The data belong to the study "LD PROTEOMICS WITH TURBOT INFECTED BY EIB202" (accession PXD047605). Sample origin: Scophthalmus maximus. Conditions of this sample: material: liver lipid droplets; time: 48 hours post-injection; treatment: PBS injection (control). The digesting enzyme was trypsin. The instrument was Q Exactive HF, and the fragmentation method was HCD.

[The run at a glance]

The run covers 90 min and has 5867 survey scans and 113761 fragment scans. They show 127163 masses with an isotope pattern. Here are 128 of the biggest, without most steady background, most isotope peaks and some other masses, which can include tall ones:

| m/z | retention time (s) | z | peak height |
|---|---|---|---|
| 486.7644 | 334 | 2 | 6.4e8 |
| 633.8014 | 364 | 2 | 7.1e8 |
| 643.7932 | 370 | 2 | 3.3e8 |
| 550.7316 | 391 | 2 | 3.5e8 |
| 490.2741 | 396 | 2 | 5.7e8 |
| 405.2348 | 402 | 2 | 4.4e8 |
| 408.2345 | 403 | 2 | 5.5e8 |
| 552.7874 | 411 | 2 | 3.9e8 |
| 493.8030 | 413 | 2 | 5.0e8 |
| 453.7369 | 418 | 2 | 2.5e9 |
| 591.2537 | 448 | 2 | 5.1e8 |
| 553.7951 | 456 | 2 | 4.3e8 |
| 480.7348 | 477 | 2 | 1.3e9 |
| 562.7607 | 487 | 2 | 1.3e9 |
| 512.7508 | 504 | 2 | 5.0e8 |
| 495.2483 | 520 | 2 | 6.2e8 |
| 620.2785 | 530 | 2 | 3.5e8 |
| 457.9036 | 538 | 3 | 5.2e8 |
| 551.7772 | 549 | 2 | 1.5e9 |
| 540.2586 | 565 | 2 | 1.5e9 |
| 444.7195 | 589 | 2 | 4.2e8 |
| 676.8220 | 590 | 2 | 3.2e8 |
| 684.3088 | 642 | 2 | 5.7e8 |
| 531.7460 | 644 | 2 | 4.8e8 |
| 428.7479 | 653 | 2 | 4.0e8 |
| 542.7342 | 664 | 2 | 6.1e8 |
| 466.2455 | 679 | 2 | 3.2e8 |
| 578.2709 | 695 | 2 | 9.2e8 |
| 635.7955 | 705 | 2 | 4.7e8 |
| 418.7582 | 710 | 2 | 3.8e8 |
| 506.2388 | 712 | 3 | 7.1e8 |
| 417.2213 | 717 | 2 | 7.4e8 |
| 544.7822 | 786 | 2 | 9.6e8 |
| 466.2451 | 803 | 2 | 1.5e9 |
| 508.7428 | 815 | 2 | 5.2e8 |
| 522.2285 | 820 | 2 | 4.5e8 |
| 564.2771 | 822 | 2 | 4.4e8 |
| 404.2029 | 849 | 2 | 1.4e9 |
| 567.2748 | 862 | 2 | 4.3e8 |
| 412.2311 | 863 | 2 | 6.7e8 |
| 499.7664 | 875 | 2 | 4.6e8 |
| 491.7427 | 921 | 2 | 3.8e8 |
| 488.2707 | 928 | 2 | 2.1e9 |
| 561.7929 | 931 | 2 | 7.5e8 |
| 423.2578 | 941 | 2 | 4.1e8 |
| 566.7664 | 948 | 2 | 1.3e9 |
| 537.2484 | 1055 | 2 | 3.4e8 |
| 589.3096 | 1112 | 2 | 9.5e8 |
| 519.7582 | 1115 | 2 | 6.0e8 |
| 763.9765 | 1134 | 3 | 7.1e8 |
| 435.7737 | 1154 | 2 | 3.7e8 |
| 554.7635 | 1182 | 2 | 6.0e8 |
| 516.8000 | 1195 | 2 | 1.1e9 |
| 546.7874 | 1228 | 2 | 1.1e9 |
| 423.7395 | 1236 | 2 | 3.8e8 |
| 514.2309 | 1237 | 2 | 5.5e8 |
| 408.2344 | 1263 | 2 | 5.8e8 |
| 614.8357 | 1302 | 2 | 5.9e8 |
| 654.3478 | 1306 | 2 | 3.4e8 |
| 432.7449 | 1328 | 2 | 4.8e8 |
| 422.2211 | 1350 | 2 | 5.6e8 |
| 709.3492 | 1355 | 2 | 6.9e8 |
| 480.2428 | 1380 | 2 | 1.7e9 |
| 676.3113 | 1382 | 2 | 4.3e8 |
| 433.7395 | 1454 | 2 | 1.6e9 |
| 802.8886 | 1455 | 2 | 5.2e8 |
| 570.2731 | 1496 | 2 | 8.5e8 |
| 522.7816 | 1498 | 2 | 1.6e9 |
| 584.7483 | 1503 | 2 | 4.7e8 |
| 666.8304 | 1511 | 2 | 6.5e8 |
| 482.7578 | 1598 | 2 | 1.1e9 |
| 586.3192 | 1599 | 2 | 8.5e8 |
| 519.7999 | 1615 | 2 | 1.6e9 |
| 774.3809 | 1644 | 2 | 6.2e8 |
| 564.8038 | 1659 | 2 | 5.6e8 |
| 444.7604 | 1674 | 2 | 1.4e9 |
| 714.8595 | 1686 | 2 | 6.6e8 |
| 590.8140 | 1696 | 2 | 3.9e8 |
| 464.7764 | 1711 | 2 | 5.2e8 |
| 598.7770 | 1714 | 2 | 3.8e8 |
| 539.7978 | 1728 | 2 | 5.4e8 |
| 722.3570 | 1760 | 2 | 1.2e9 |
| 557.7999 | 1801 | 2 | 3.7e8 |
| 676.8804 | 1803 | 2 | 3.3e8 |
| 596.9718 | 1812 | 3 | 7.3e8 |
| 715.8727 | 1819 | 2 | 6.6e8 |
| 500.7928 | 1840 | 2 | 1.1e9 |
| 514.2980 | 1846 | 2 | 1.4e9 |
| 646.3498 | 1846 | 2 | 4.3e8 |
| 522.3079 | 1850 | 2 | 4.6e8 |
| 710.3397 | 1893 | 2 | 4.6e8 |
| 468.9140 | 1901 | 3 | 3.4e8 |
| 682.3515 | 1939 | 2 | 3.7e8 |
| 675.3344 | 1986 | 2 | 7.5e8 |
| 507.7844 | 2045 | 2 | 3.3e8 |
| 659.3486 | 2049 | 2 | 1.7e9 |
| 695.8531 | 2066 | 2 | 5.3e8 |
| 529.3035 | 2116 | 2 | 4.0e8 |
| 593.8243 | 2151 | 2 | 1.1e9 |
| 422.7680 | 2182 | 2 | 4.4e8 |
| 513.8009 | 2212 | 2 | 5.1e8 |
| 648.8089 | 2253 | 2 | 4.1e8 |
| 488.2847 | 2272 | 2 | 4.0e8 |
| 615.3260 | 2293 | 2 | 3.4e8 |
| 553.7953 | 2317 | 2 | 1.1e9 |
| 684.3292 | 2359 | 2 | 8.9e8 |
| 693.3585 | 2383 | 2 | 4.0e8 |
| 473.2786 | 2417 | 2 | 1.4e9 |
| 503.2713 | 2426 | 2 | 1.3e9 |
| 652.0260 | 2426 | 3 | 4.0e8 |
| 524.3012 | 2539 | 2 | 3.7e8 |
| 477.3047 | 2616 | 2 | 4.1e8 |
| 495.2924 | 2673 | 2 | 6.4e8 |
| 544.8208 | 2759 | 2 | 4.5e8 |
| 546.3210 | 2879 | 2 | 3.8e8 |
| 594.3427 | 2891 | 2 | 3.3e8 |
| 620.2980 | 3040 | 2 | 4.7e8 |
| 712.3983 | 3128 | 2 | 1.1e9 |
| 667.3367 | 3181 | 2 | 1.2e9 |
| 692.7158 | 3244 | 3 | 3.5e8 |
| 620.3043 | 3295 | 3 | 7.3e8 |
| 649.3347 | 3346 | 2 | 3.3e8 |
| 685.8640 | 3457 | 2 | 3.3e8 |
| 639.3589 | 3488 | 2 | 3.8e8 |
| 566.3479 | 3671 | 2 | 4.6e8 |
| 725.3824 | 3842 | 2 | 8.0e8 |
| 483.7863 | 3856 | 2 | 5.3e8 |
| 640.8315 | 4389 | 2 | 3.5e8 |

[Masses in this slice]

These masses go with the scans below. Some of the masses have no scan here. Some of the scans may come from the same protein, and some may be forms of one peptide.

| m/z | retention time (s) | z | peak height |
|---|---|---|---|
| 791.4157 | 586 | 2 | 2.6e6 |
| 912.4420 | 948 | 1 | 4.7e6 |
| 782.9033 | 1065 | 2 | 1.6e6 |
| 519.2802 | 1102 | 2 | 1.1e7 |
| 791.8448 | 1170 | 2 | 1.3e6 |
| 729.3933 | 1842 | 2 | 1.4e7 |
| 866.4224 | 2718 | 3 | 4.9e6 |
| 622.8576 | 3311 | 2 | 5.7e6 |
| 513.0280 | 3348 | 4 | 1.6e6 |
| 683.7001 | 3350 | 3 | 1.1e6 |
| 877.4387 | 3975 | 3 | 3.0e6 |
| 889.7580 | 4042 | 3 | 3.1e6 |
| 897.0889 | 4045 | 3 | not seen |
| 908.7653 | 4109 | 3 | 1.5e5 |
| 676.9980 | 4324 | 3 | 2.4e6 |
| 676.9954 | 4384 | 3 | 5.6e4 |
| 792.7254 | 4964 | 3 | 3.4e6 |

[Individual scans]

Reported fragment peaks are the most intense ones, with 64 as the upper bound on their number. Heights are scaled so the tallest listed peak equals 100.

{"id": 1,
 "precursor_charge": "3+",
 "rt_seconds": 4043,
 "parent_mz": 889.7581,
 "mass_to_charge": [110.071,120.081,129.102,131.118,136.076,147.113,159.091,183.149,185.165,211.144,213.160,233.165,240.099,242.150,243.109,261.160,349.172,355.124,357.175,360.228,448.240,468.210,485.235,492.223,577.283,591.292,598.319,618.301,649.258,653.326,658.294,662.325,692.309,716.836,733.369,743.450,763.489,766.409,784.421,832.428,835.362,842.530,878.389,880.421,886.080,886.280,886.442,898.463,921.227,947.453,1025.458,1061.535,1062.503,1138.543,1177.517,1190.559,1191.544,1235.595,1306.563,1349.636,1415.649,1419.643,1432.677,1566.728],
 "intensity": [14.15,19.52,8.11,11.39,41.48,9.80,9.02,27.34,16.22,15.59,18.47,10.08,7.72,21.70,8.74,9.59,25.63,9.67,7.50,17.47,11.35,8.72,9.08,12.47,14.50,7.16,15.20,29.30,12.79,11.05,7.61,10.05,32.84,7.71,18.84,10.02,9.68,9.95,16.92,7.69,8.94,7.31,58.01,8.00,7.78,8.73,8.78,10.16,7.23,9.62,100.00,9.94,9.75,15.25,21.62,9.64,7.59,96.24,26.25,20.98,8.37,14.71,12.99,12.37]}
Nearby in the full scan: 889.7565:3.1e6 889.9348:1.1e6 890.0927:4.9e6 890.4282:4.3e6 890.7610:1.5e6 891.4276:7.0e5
Likeliest peptide: LQGDALSVGGYEQNPIFWDEVSDK
Match confidence: 0.99
Alternative assignments: none
Ions assigned:
- Imm-F, 120.081
- y1-H2O+, 129.102
- Imm-Y, 136.076
- y1+, 147.113
- Imm-W, 159.091
- int PI-CO, 183.149
- int PI, 211.144
- int IF-CO, 233.165
- b2+, 242.150
- int QN, 243.109
- int IF, 261.160
- y3+, 349.172
- int GDAL, 357.175
- y4+, 448.240
- b5-NH3+, 468.210
- b5+, 485.235
- y5+, 577.283
- b6+, 598.319
- y10++, 618.301
- y6+, 692.309
- b8-H2O+, 766.409
- b8+, 784.421
- y7+, 878.389
- b10+, 898.463
- y8+, 1025.458
- b11+, 1061.535
- y9+, 1138.543
- b12+, 1190.559
- y10+, 1235.595
- y11+, 1349.636
- b14-NH3+, 1415.649
- b14+, 1432.677
Another precursor seems to contribute: VIFLEDDDVAAVMEGR (2+), giving b2+ 213.160, b3+ 360.228, y4+ 492.223, y5+ 591.292, y6+ 662.325, y7+ 733.369, y11+ 1177.517, y12+ 1306.563, y13+ 1419.643

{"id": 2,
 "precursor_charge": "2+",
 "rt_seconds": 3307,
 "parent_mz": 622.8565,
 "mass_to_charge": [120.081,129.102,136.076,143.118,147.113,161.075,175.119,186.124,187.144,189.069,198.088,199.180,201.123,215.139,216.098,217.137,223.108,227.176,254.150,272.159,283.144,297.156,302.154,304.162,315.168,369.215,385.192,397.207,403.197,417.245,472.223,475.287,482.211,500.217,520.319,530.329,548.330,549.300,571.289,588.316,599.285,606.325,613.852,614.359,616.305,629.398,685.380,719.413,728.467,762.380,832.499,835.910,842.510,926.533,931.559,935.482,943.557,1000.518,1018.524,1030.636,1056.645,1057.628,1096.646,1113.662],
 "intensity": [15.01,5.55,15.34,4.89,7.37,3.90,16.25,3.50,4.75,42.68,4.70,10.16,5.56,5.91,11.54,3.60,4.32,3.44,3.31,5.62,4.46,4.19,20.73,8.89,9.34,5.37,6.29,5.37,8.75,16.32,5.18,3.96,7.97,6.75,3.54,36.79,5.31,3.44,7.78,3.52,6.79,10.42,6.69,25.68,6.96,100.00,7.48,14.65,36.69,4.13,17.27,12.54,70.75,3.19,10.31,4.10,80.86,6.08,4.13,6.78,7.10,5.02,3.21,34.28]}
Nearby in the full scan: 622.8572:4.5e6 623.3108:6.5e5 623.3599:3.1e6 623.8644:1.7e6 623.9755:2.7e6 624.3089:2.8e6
Likeliest peptide: MGLTNVVLLER
Match confidence: 0.99
Alternative assignments: none
Ions assigned:
- a2+, 161.075
- y1+, 175.119
- int LT-CO, 187.144
- b2+, 189.069
- int TN-H2O, 198.088
- int LL-CO, 199.180
- int LT, 215.139
- int TN, 216.098
- int LL, 227.176
- int GLT-H2O, 254.150
- int GLT, 272.159
- int TNV-H2O, 297.156
- b3+, 302.154
- y2+, 304.162
- int TNV, 315.168
- b4-H2O+, 385.192
- b4+, 403.197
- y3+, 417.245
- b5-NH3+, 500.217
- y4+, 530.329
- y10-H2O++, 548.330
- b6-NH3+, 599.285
- parent-H2O++, 613.852
- y5+, 629.398
- y6+, 728.467
- y7+, 842.510
- y8-NH3+, 926.533
- y8+, 943.557
- y9+, 1056.645
- y10+, 1113.662

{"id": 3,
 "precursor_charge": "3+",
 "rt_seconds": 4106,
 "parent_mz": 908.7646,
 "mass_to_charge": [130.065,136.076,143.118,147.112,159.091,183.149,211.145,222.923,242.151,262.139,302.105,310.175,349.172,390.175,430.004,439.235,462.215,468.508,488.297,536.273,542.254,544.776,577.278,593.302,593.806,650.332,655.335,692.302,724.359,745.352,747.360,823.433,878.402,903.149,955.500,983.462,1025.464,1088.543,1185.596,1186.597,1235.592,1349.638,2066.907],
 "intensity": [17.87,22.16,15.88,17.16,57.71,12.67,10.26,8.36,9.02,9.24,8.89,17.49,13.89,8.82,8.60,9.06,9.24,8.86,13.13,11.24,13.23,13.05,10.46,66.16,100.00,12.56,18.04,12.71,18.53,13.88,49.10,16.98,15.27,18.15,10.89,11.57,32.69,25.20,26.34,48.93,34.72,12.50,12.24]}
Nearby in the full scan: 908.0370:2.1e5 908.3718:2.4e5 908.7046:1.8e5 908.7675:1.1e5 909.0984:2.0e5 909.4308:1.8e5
Likeliest peptide: LQGD[Carbamidomethyl]ALSVGGYEQNPIFWDEVSDK
Match confidence: 0.45
Alternative assignments: [Carbamidomethyl]-LQGDALSVGGYEQNPIFWDEVSDK (confidence 0.30)
These differ only in where the modification sits.
Ions assigned under the best match:
- Imm-Y, 136.076
- y1+, 147.112
- Imm-W, 159.091
- b2+, 242.151
- y2+, 262.139
- y3+, 349.172
- b5+, 542.254
- y5+, 577.278
- b6+, 655.335
- y6+, 692.302
- b7-H2O+, 724.359
- b8-H2O+, 823.433
- y7+, 878.402
- b10+, 955.500
- y17-NH3++, 983.462
- y8+, 1025.464
- y10+, 1235.592
- y11+, 1349.638

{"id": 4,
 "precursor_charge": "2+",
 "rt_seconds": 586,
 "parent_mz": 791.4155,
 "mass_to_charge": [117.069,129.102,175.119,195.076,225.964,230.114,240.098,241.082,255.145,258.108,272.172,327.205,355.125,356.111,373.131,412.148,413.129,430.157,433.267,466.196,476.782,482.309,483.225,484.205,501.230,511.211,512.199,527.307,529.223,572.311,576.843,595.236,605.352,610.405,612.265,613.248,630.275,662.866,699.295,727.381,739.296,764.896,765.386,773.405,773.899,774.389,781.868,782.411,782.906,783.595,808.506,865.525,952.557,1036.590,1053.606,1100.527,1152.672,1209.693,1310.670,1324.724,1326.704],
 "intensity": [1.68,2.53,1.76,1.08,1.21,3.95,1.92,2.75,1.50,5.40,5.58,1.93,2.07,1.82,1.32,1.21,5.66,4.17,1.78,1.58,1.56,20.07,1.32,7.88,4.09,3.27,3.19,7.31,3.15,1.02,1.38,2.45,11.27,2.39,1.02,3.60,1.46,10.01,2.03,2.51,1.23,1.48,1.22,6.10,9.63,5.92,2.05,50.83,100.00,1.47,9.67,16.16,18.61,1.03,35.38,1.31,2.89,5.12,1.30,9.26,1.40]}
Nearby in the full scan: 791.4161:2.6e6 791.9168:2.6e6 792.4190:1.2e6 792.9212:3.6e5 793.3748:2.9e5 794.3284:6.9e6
Likeliest peptide: QEDGVTSGPTKPLPR
Match confidence: 0.99
Alternative assignments: none
Ions assigned:
- y1+, 175.119
- a2+, 230.114
- b2-H2O+, 240.098
- b2-NH3+, 241.082
- y2-NH3+, 255.145
- b2+, 258.108
- y2+, 272.172
- int PTK, 327.205
- b3-H2O+, 355.125
- b3-NH3+, 356.111
- b3+, 373.131
- b4-H2O+, 412.148
- b4-NH3+, 413.129
- b4+, 430.157
- y8++, 433.267
- y9++, 476.782
- y4+, 482.309
- a5+, 501.230
- b5-H2O+, 511.211
- b5-NH3+, 512.199
- y10++, 527.307
- b5+, 529.223
- y11++, 576.843
- y12++, 605.352
- y5+, 610.405
- b6-H2O+, 612.265
- b6-NH3+, 613.248
- b6+, 630.275
- y13++, 662.866
- b7-H2O+, 699.295
- y14++, 727.381
- parent-H2O++, 782.411
- parent-NH3++, 782.906
- y7+, 808.506
- y8+, 865.525
- y9+, 952.557
- y10-NH3+, 1036.590
- y10+, 1053.606
- b11+, 1100.527
- y11+, 1152.672
- y12+, 1209.693
- b13+, 1310.670
- y13+, 1324.724

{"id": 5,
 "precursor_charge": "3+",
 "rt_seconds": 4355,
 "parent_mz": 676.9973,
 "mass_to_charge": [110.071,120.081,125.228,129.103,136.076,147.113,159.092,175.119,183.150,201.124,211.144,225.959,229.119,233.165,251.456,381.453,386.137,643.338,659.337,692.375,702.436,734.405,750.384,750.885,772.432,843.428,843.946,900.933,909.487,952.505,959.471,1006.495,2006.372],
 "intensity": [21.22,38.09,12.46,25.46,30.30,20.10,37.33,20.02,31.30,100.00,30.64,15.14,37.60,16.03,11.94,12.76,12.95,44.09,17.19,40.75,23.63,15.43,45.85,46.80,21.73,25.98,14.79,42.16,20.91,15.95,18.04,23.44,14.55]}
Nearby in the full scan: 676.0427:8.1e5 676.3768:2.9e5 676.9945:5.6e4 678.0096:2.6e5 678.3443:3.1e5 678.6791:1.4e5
Likeliest peptide: DLDWDVFTQHIEGAINR
Match confidence: 0.99
Alternative assignments: none
Ions assigned:
- Imm-H, 110.071
- Imm-F, 120.081
- Imm-W, 159.092
- y1+, 175.119
- a2+, 201.124
- b2+, 229.119
- y11++, 643.338
- y6+, 659.337
- y13++, 750.384
- y13++ iso1, 750.885
- y7+, 772.432
- y14++, 843.428
- y15++, 900.933
- y8+, 909.487

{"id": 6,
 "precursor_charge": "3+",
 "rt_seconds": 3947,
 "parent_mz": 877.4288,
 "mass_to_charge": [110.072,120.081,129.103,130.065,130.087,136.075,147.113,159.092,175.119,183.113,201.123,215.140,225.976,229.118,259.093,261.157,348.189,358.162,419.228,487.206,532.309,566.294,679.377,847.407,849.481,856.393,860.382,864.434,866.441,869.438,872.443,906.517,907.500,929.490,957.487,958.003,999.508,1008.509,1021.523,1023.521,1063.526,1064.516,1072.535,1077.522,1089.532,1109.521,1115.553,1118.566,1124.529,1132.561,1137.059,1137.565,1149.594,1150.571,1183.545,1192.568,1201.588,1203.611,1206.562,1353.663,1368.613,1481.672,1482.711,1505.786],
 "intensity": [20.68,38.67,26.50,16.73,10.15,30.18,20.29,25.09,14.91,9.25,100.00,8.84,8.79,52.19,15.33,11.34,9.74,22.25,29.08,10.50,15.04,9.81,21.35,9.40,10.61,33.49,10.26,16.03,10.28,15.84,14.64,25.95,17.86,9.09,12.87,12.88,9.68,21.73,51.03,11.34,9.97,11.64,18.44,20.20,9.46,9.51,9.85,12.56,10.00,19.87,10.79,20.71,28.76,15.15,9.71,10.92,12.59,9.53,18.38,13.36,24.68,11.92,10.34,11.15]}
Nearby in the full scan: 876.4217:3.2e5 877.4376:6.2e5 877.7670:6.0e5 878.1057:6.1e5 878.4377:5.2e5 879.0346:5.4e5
Likeliest peptide: DLEEETGLHTGWIQN[Deamidated]GGLFIASNK
Match confidence: 0.95
Alternative assignments: none
Ions assigned:
- Imm-H, 110.072
- Imm-F, 120.081
- y1-H2O+, 129.103
- y1-NH3+, 130.087
- y1+, 147.113
- Imm-W, 159.092
- a2+, 201.123
- b2+, 229.118
- int EE, 259.093
- y2+, 261.157
- y3+, 348.189
- b3+, 358.162
- y4+, 419.228
- b4+, 487.206
- y5+, 532.309
- y11-H2O++, 566.294
- y6+, 679.377
- y8+, 849.481
- y16++, 872.443
- y9+, 906.517
- y18++, 957.487
- y19-NH3++, 999.508
- y10+, 1021.523
- y20-H2O++, 1063.526
- y20++, 1072.535
- y11-NH3+, 1132.561
- y21++, 1137.059
- y21++ iso1, 1137.565
- y11+, 1149.594
- y22-H2O++, 1192.568
- y22++, 1201.588
- b12+, 1368.613
- b13+, 1481.672
- y14+, 1505.786

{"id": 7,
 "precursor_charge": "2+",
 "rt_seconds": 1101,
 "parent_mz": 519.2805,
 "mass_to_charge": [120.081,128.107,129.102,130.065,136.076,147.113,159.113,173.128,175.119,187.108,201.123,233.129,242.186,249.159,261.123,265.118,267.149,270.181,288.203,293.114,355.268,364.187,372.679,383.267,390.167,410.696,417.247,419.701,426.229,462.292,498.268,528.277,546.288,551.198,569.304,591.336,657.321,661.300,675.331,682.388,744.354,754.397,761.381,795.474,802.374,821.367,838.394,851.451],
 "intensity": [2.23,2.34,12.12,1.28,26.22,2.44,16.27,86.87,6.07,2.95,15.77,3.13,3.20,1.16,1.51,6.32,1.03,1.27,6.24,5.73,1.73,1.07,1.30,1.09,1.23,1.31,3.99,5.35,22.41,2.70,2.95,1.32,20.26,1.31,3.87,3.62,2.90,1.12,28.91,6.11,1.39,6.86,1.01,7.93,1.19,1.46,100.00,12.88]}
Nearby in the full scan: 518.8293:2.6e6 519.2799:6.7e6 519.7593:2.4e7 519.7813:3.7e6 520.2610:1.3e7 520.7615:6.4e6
Likeliest peptide: SVPYETTLK
Match confidence: 0.99
Alternative assignments: none
Ions assigned:
- y1-H2O+, 129.102
- Imm-Y, 136.076
- y1+, 147.113
- a2+, 159.113
- b2+, 187.108
- y2-H2O+, 242.186
- int PYE, 390.167
- y7++, 426.229
- y4+, 462.292
- y5+, 591.336
- y6+, 754.397
- y7+, 851.451
Another precursor seems to contribute: SIYEEELR (2+), giving y1+ 175.119, b2+ 201.123, y2+ 288.203, b3+ 364.187, y3+ 417.247, y4+ 546.288, y5+ 675.331, y6+ 838.394

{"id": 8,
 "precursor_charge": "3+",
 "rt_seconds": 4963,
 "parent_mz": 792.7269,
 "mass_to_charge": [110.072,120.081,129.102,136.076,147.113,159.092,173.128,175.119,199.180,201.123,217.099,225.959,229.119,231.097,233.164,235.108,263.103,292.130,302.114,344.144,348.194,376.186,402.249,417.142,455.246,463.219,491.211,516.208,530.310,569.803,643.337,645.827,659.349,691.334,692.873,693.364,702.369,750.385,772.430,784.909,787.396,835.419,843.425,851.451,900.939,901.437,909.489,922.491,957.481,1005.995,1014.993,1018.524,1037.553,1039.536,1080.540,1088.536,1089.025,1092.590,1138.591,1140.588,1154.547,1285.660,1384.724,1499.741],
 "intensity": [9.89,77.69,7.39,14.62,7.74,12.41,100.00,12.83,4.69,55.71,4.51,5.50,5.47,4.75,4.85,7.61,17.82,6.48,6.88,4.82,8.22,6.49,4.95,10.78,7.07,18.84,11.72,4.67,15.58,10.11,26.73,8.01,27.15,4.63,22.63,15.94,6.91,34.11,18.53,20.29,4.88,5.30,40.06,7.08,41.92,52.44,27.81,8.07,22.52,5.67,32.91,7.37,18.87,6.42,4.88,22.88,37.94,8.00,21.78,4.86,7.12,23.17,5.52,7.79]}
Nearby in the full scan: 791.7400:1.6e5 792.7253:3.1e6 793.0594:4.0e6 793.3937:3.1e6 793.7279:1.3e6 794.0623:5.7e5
Against scan 5, the neutral mass is about 347.19 Da heavier. The peaks in common include scan 5's y1+, y6+, y7+, y8+, y11++, y13++, y14++ and y15++.
Likeliest peptide: SLFDLDWDVFTQHIEGAINR
Match confidence: 0.99
Alternative assignments: none
Ions assigned:
- Imm-H, 110.072
- Imm-F, 120.081
- Imm-W, 159.092
- a2+, 173.128
- y1+, 175.119
- b2+, 201.123
- int DL, 229.119
- int FD-CO, 235.108
- int FD, 263.103
- int DW, 302.114
- int DLD, 344.144
- b3+, 348.194
- int LFD, 376.186
- y3+, 402.249
- int DWD, 417.142
- y8++, 455.246
- b4+, 463.219
- int FDLD, 491.211
- int DWDV, 516.208
- y5+, 530.310
- y10++, 569.803
- y11++, 643.337
- y6+, 659.349
- b6+, 691.334
- y12++, 692.873
- y13++, 750.385
- y7+, 772.430
- y14++, 843.425
- y15++, 900.939
- y15++ iso1, 901.437
- y8+, 909.489
- y16++, 957.481
- y17-H2O++, 1005.995
- y17++, 1014.993
- y9+, 1037.553
- y18++, 1088.536
- y10+, 1138.591
- y11+, 1285.660
- y12+, 1384.724
- y13+, 1499.741

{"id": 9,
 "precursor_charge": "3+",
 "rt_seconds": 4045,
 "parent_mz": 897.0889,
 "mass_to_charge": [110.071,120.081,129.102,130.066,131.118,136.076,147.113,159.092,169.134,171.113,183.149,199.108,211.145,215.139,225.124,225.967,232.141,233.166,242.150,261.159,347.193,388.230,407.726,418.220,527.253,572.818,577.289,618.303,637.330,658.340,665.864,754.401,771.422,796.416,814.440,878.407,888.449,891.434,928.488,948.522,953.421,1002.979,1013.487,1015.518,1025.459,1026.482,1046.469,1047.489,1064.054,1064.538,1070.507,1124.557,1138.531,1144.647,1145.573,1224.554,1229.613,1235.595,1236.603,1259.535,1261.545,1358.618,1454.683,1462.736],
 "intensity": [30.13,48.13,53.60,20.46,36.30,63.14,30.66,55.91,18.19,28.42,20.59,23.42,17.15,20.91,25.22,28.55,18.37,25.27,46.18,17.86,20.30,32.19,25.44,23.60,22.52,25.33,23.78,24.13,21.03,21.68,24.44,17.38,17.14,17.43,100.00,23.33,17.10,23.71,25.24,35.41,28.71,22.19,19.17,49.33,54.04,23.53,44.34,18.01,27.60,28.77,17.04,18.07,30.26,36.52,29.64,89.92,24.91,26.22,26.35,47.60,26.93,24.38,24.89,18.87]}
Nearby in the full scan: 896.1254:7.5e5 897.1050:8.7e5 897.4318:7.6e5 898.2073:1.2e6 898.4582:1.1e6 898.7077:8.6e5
Likeliest peptide: LQGDALSVGGYEQNPIFWDEVSDK with a sodium ion in place of a proton (+21.982 Da) (unlocalised)
Match confidence: 0.40
Alternative assignments: none
Ions assigned:
- Imm-F, 120.081
- y1-H2O+, 129.102
- Imm-Y, 136.076
- y1+, 147.113
- Imm-W, 159.092
- b2-NH3+, 225.124
- b2+, 242.150
- y5+, 577.289
- y10++, 618.303
- y16++, 953.421
- y8+, 1025.459
- y18++, 1046.469
- y22++, 1224.554
- y10+, 1235.595
- y10+ iso1, 1236.603

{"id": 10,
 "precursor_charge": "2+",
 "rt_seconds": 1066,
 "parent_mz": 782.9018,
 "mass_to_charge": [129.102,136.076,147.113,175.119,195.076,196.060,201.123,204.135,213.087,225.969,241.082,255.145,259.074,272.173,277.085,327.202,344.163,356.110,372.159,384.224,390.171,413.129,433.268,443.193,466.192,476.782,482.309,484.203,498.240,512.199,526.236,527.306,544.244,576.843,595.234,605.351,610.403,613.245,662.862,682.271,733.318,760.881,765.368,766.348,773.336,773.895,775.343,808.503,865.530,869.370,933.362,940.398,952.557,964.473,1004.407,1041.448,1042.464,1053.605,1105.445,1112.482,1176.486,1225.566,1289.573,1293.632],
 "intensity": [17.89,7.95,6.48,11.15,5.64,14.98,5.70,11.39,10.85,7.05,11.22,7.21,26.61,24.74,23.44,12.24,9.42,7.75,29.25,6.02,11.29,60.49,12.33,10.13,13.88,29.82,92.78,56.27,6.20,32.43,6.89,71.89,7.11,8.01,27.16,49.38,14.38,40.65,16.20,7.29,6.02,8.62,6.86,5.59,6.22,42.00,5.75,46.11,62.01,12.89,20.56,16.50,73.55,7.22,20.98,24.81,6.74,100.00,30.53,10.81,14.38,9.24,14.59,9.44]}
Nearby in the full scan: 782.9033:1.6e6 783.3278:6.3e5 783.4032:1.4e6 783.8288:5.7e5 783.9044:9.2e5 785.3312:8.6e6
Relative to scan 4, this peptide measures about 17.03 Da lighter. Recurring here: that scan's y8++, y9+, y9++, y10+, y10++, y11++, y12++ and y13++. Shifted by that mass: that scan's b2+ to 241.082, b3+ to 356.110, b4+ to 413.129, b5+ to 512.199, b6+ to 613.245.
Likeliest peptide: [Gln->pyro-Glu]-QEDGVTSGPTKPLPR
Match confidence: 0.99
Alternative assignments: none
Ions assigned:
- y1+, 175.119
- int VT, 201.123
- a2+, 213.087
- b2+, 241.082
- y2-NH3+, 255.145
- y2+, 272.173
- int PTK, 327.202
- b3+, 356.110
- int GPTK, 384.224
- b4+, 413.129
- y8++, 433.268
- y9++, 476.782
- y4+, 482.309
- a5+, 484.203
- b5+, 512.199
- y10++, 527.306
- y11++, 576.843
- b6-H2O+, 595.234
- y12++, 605.351
- y5+, 610.403
- b6+, 613.245
- y13++, 662.862
- b7-H2O+, 682.271
- parent-H2O++, 773.895
- y7+, 808.503
- y8+, 865.530
- y9+, 952.557
- y10+, 1053.605
- b13+, 1293.632

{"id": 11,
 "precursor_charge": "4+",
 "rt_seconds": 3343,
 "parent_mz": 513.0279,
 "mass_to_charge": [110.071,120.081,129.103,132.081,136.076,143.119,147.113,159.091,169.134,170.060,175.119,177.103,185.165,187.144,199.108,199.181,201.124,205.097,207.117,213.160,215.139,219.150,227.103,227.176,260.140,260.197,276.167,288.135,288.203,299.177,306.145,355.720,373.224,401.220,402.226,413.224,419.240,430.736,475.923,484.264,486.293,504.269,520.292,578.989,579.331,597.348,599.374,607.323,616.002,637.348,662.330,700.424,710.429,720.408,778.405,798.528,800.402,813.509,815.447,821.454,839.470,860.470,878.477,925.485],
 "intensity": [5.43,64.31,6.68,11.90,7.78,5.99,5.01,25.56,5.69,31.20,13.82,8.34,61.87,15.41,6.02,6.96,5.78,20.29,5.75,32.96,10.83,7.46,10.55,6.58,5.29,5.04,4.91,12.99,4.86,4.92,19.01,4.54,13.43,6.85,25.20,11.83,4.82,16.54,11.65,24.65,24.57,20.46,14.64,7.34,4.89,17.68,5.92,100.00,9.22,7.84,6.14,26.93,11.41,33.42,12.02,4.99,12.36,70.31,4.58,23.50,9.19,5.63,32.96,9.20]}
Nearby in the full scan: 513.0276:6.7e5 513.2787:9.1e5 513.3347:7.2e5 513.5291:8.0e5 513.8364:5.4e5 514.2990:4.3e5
Likeliest peptide: WQLRPSDVEVELLAHTR
Match confidence: 0.98
Alternative assignments: none
Ions assigned:
- Imm-H, 110.071
- Imm-W, 159.091
- y1+, 175.119
- y3++, 207.117
- y2+, 276.167
- y5++, 299.177
- y6++, 355.720
- y3+, 413.224
- y4+, 484.264
- y15+++, 578.989
- y5-H2O+, 579.331
- y5+, 597.348
- y6+, 710.429
- y7+, 839.470

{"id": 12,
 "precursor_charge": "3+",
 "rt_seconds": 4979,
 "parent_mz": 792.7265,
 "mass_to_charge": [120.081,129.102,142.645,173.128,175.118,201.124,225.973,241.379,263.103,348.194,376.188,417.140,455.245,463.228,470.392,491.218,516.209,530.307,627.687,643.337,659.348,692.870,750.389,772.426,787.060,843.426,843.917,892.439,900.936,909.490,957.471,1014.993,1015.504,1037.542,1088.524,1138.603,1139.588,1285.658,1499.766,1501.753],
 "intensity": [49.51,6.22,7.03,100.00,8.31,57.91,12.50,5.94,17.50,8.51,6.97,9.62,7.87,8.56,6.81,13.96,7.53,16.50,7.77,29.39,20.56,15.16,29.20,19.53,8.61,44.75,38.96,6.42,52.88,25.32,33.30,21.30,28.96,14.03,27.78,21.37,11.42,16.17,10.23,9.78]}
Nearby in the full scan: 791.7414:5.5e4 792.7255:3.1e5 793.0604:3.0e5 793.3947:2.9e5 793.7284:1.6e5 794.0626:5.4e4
The same precursor as scan 8 and at about the same time. Shared peaks include scan 8's y12++, y13+, y13++, y14++, y15++, y16++, y17++ and y18++.
Likeliest peptide: SLFDLDWDVFTQHIEGAINR
Match confidence: 0.99
Alternative assignments: none
Ions assigned:
- Imm-F, 120.081
- a2+, 173.128
- y1+, 175.118
- b2+, 201.124
- int FD, 263.103
- b3+, 348.194
- int LFD, 376.188
- int DWD, 417.140
- y8++, 455.245
- b4+, 463.228
- int FDLD, 491.218
- int DWDV, 516.209
- y5+, 530.307
- y11++, 643.337
- y6+, 659.348
- y12++, 692.870
- y13++, 750.389
- y7+, 772.426
- parent-NH3+++, 787.060
- y14++, 843.426
- y15-NH3++, 892.439
- y15++, 900.936
- y8+, 909.490
- y16++, 957.471
- y17++, 1014.993
- y9+, 1037.542
- y18++, 1088.524
- y10+, 1138.603
- y11+, 1285.658
- y13+, 1499.766

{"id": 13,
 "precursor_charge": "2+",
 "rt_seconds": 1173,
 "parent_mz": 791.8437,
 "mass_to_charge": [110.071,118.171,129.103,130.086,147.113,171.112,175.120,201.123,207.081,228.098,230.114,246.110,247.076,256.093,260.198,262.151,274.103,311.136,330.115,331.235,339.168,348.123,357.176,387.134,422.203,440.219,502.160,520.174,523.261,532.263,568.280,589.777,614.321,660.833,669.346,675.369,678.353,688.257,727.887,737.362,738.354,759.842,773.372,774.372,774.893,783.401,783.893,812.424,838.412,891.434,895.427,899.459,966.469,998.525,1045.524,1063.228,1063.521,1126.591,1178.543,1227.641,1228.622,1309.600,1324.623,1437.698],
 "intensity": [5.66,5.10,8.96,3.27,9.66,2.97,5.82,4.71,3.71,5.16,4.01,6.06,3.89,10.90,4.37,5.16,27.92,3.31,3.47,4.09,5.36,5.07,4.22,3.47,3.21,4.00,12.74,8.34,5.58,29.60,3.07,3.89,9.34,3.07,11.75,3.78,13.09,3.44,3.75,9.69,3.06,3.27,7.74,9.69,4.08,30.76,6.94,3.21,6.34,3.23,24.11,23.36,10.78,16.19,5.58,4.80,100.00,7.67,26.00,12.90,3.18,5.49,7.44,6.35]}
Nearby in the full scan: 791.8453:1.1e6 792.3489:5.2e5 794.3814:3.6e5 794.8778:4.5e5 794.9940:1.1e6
Likeliest peptide: DGTMDPAGTC[Carbamidomethyl]TTLSR
Match confidence: 0.99
Alternative assignments: none
Ions assigned:
- y1+, 175.120
- int LS, 201.123
- int AGT, 230.114
- a3+, 246.110
- int MD, 247.076
- b3-H2O+, 256.093
- y2+, 262.151
- b3+, 274.103
- int TMD-H2O, 330.115
- int TMD, 348.123
- b4-H2O+, 387.134
- b5-H2O+, 502.160
- b5+, 520.174
- y10-H2O++, 523.261
- y10++, 532.263
- y11++, 589.777
- b7+, 688.257
- y6+, 737.362
- y7+, 838.412
- y8+, 895.427
- y9+, 966.469
- y10-H2O+, 1045.524
- y10+, 1063.521
- y11+, 1178.543
- y12+, 1309.600

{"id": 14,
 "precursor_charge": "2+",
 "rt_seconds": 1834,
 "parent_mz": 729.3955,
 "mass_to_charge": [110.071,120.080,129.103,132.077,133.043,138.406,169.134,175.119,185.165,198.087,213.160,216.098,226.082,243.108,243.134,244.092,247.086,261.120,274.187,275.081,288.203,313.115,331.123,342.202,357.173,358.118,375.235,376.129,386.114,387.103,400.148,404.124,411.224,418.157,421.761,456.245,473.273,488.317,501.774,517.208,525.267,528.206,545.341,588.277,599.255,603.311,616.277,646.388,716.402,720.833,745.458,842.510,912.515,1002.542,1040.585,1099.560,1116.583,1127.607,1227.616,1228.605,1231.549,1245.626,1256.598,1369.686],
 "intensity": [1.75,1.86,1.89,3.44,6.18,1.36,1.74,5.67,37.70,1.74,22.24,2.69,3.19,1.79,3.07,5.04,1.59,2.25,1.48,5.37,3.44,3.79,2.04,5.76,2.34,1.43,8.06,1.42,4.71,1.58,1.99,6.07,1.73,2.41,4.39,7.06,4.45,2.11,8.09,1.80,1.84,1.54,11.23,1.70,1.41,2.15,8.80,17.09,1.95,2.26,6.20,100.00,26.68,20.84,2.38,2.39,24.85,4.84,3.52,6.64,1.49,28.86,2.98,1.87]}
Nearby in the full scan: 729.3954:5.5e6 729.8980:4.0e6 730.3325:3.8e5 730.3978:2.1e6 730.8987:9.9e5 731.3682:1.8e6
Likeliest peptide: VIENC[Carbamidomethyl]PVTGITVR
Match confidence: 0.99
Alternative assignments: none
Ions assigned:
- Imm-C(cam), 133.043
- y1+, 175.119
- a2+, 185.165
- b2+, 213.160
- int EN-CO, 216.098
- int EN-H2O, 226.082
- int IE, 243.134
- int EN, 244.092
- int NC[Carbamidomethyl]-CO, 247.086
- y2+, 274.187
- int NC[Carbamidomethyl], 275.081
- b3+, 342.202
- y3+, 375.235
- int ENC[Carbamidomethyl]-H2O, 386.114
- int ENC[Carbamidomethyl], 404.124
- y8++, 421.761
- b4+, 456.245
- y4+, 488.317
- y9++, 501.774
- int IENC[Carbamidomethyl], 517.208
- y5+, 545.341
- b5-NH3+, 599.255
- b5+, 616.277
- y6+, 646.388
- y7+, 745.458
- y8+, 842.510
- y9+, 1002.542
- y10-NH3+, 1099.560
- y10+, 1116.583
- y11-H2O+, 1227.616
- y11-NH3+, 1228.605
- y11+, 1245.626

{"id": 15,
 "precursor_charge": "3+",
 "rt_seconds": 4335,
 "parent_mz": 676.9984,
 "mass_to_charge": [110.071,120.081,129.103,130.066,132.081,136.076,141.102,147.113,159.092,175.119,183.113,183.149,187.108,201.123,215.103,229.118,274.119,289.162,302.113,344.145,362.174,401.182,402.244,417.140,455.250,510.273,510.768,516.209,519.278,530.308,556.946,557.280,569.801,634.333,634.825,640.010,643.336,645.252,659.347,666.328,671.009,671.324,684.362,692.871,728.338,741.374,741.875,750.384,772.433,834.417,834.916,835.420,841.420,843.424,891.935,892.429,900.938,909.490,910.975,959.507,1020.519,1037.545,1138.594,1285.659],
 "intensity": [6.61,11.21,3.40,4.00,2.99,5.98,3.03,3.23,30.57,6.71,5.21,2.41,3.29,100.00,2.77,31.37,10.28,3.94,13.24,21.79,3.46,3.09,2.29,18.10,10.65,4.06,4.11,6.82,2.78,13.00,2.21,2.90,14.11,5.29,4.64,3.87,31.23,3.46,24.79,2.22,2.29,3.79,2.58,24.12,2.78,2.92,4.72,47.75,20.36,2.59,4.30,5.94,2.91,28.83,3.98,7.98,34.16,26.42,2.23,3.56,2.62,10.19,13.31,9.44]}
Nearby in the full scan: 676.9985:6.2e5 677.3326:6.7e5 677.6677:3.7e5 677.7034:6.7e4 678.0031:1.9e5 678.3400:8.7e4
The same precursor as scan 5 and at about the same time. Recurring here: scan 5's y1+, y6+, y7+, y8+, y11++, y13++, y14++ and y15++.
Likeliest peptide: DLDWDVFTQHIEGAINR
Match confidence: 0.99
Alternative assignments: none
Ions assigned:
- Imm-H, 110.071
- Imm-F, 120.081
- Imm-W, 159.092
- y1+, 175.119
- int DV-CO, 187.108
- a2+, 201.123
- int DV, 215.103
- b2+, 229.118
- int DW-CO, 274.119
- y2+, 289.162
- int DW, 302.113
- b3+, 344.145
- int DVF, 362.174
- int WDV, 401.182
- y3+, 402.244
- int DWD, 417.140
- y8++, 455.250
- y9-H2O++, 510.273
- y9-NH3++, 510.768
- int DWDV, 516.209
- y9++, 519.278
- y5+, 530.308
- y10++, 569.801
- y11-H2O++, 634.333
- y11-NH3++, 634.825
- y11++, 643.336
- b5+, 645.252
- y6+, 659.347
- parent-NH3+++, 671.324
- y12-NH3++, 684.362
- y12++, 692.871
- y13-H2O++, 741.374
- y13-NH3++, 741.875
- y13++, 750.384
- y7+, 772.433
- y14-H2O++, 834.417
- y14-NH3++, 834.916
- y14-NH3++ iso1, 835.420
- y14++, 843.424
- y15-H2O++, 891.935
- y15-NH3++, 892.429
- y15++, 900.938
- y8+, 909.490
- y9-NH3+, 1020.519
- y9+, 1037.545
- y10+, 1138.594
- y11+, 1285.659

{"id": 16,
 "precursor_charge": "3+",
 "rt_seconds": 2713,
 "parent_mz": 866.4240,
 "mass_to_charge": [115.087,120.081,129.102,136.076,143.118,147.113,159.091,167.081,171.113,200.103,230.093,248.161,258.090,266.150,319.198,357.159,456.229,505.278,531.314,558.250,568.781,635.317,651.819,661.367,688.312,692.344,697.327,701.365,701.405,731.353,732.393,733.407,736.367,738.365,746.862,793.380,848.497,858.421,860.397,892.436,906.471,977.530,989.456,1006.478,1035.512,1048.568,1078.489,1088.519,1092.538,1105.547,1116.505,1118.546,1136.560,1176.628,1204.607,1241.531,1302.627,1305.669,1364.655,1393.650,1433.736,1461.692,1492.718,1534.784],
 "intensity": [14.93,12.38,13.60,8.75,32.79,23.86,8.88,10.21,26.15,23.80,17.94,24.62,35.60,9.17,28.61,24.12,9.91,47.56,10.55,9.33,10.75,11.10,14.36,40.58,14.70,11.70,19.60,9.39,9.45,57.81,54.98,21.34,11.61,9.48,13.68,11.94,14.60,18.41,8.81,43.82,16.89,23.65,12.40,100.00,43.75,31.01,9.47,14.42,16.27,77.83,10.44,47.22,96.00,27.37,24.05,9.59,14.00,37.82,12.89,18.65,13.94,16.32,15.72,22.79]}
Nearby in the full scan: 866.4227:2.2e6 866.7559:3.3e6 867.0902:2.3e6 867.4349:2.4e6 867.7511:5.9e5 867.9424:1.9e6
Likeliest peptide: AVETPHGTIETPC[Carbamidomethyl]VVNC[Carbamidomethyl]AGVWATK
Match confidence: 0.99
Alternative assignments: none
Ions assigned:
- y1-H2O+, 129.102
- a2+, 143.118
- y1+, 147.113
- Imm-W, 159.091
- b2+, 171.113
- y2+, 248.161
- int PC[Carbamidomethyl], 258.090
- y3+, 319.198
- int PC[Carbamidomethyl]V, 357.159
- int PC[Carbamidomethyl]VV, 456.229
- y4+, 505.278
- b11++, 568.781
- b6+, 635.317
- y6+, 661.367
- b13-H2O++, 688.312
- b7+, 692.344
- b13++, 697.327
- y13++, 731.353
- b14++, 746.862
- b8+, 793.380
- y8+, 892.436
- b9+, 906.471
- y9-NH3+, 989.456
- y9+, 1006.478
- b10+, 1035.512
- y10-NH3+, 1088.519
- y10+, 1105.547
- b11-H2O+, 1118.546
- b11+, 1136.560
- y11+, 1204.607
- y12+, 1364.655
- b13+, 1393.650
- y13+, 1461.692
- b14+, 1492.718

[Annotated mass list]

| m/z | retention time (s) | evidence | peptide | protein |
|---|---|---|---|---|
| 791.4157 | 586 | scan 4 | QEDGVTSGPTKPLPR | Sarcosine dehydrogenase, mitochondrial (A0A2U9CF63) |
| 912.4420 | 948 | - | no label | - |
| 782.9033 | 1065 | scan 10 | [Gln->pyro-Glu]-QEDGVTSGPTKPLPR | Sarcosine dehydrogenase, mitochondrial (A0A2U9CF63) |
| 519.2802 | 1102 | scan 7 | SVPYETTLK | Sarcosine dehydrogenase, mitochondrial (A0A2U9CF63) |
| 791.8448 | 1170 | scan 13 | DGTMDPAGTC[Carbamidomethyl]TTLSR | Sarcosine dehydrogenase, mitochondrial (A0A2U9CF63) |
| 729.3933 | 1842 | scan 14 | VIENC[Carbamidomethyl]PVTGITVR | Sarcosine dehydrogenase, mitochondrial (A0A2U9CF63) |
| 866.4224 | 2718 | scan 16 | AVETPHGTIETPC[Carbamidomethyl]VVNC[Carbamidomethyl]AGVWATK | Sarcosine dehydrogenase, mitochondrial (A0A2U9CF63) |
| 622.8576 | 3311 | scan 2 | MGLTNVVLLER | Sarcosine dehydrogenase, mitochondrial (A0A2U9CF63) |
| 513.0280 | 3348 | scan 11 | WQLRPSDVEVELLAHTR | Sarcosine dehydrogenase, mitochondrial (A0A2U9CF63) |
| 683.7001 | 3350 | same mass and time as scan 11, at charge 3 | WQLRPSDVEVELLAHTR | Sarcosine dehydrogenase, mitochondrial (A0A2U9CF63) |
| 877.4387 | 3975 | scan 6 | DLEEETGLHTGWIQN[Deamidated]GGLFIASNK | Sarcosine dehydrogenase, mitochondrial (A0A2U9CF63) |
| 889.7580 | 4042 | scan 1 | LQGDALSVGGYEQNPIFWDEVSDK | Sarcosine dehydrogenase, mitochondrial (A0A2U9CF63) |
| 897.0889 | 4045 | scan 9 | LQGDALSVGGYEQNPIFWDEVSDK and a sodium ion in place of a proton (+21.982 Da), position not fixed by the fragments (only a guess) | Sarcosine dehydrogenase, mitochondrial (A0A2U9CF63), if the peptide is right |
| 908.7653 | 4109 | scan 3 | LQGD[Carbamidomethyl]ALSVGGYEQNPIFWDEVSDK (only a guess) | Sarcosine dehydrogenase, mitochondrial (A0A2U9CF63), if the peptide is right |
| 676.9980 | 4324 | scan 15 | DLDWDVFTQHIEGAINR | Sarcosine dehydrogenase, mitochondrial (A0A2U9CF63) |
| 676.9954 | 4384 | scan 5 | DLDWDVFTQHIEGAINR | Sarcosine dehydrogenase, mitochondrial (A0A2U9CF63) |
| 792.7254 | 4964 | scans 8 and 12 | SLFDLDWDVFTQHIEGAINR | Sarcosine dehydrogenase, mitochondrial (A0A2U9CF63) |

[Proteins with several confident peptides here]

- Scans 1, 2, 4, 5, 6, 7, 8, 10, 11, 12, 13, 14, 15 and 16: 11 peptides of Sarcosine dehydrogenase, mitochondrial (SMAX5B_003545, A0A2U9CF63). These scans cover residues 39-62, 85-95, 111-127, 133-156, 205-219, 228-240, 251-274, 318-341 and 345-364 of its 916 residues. Scans 3 and 9 may belong here too.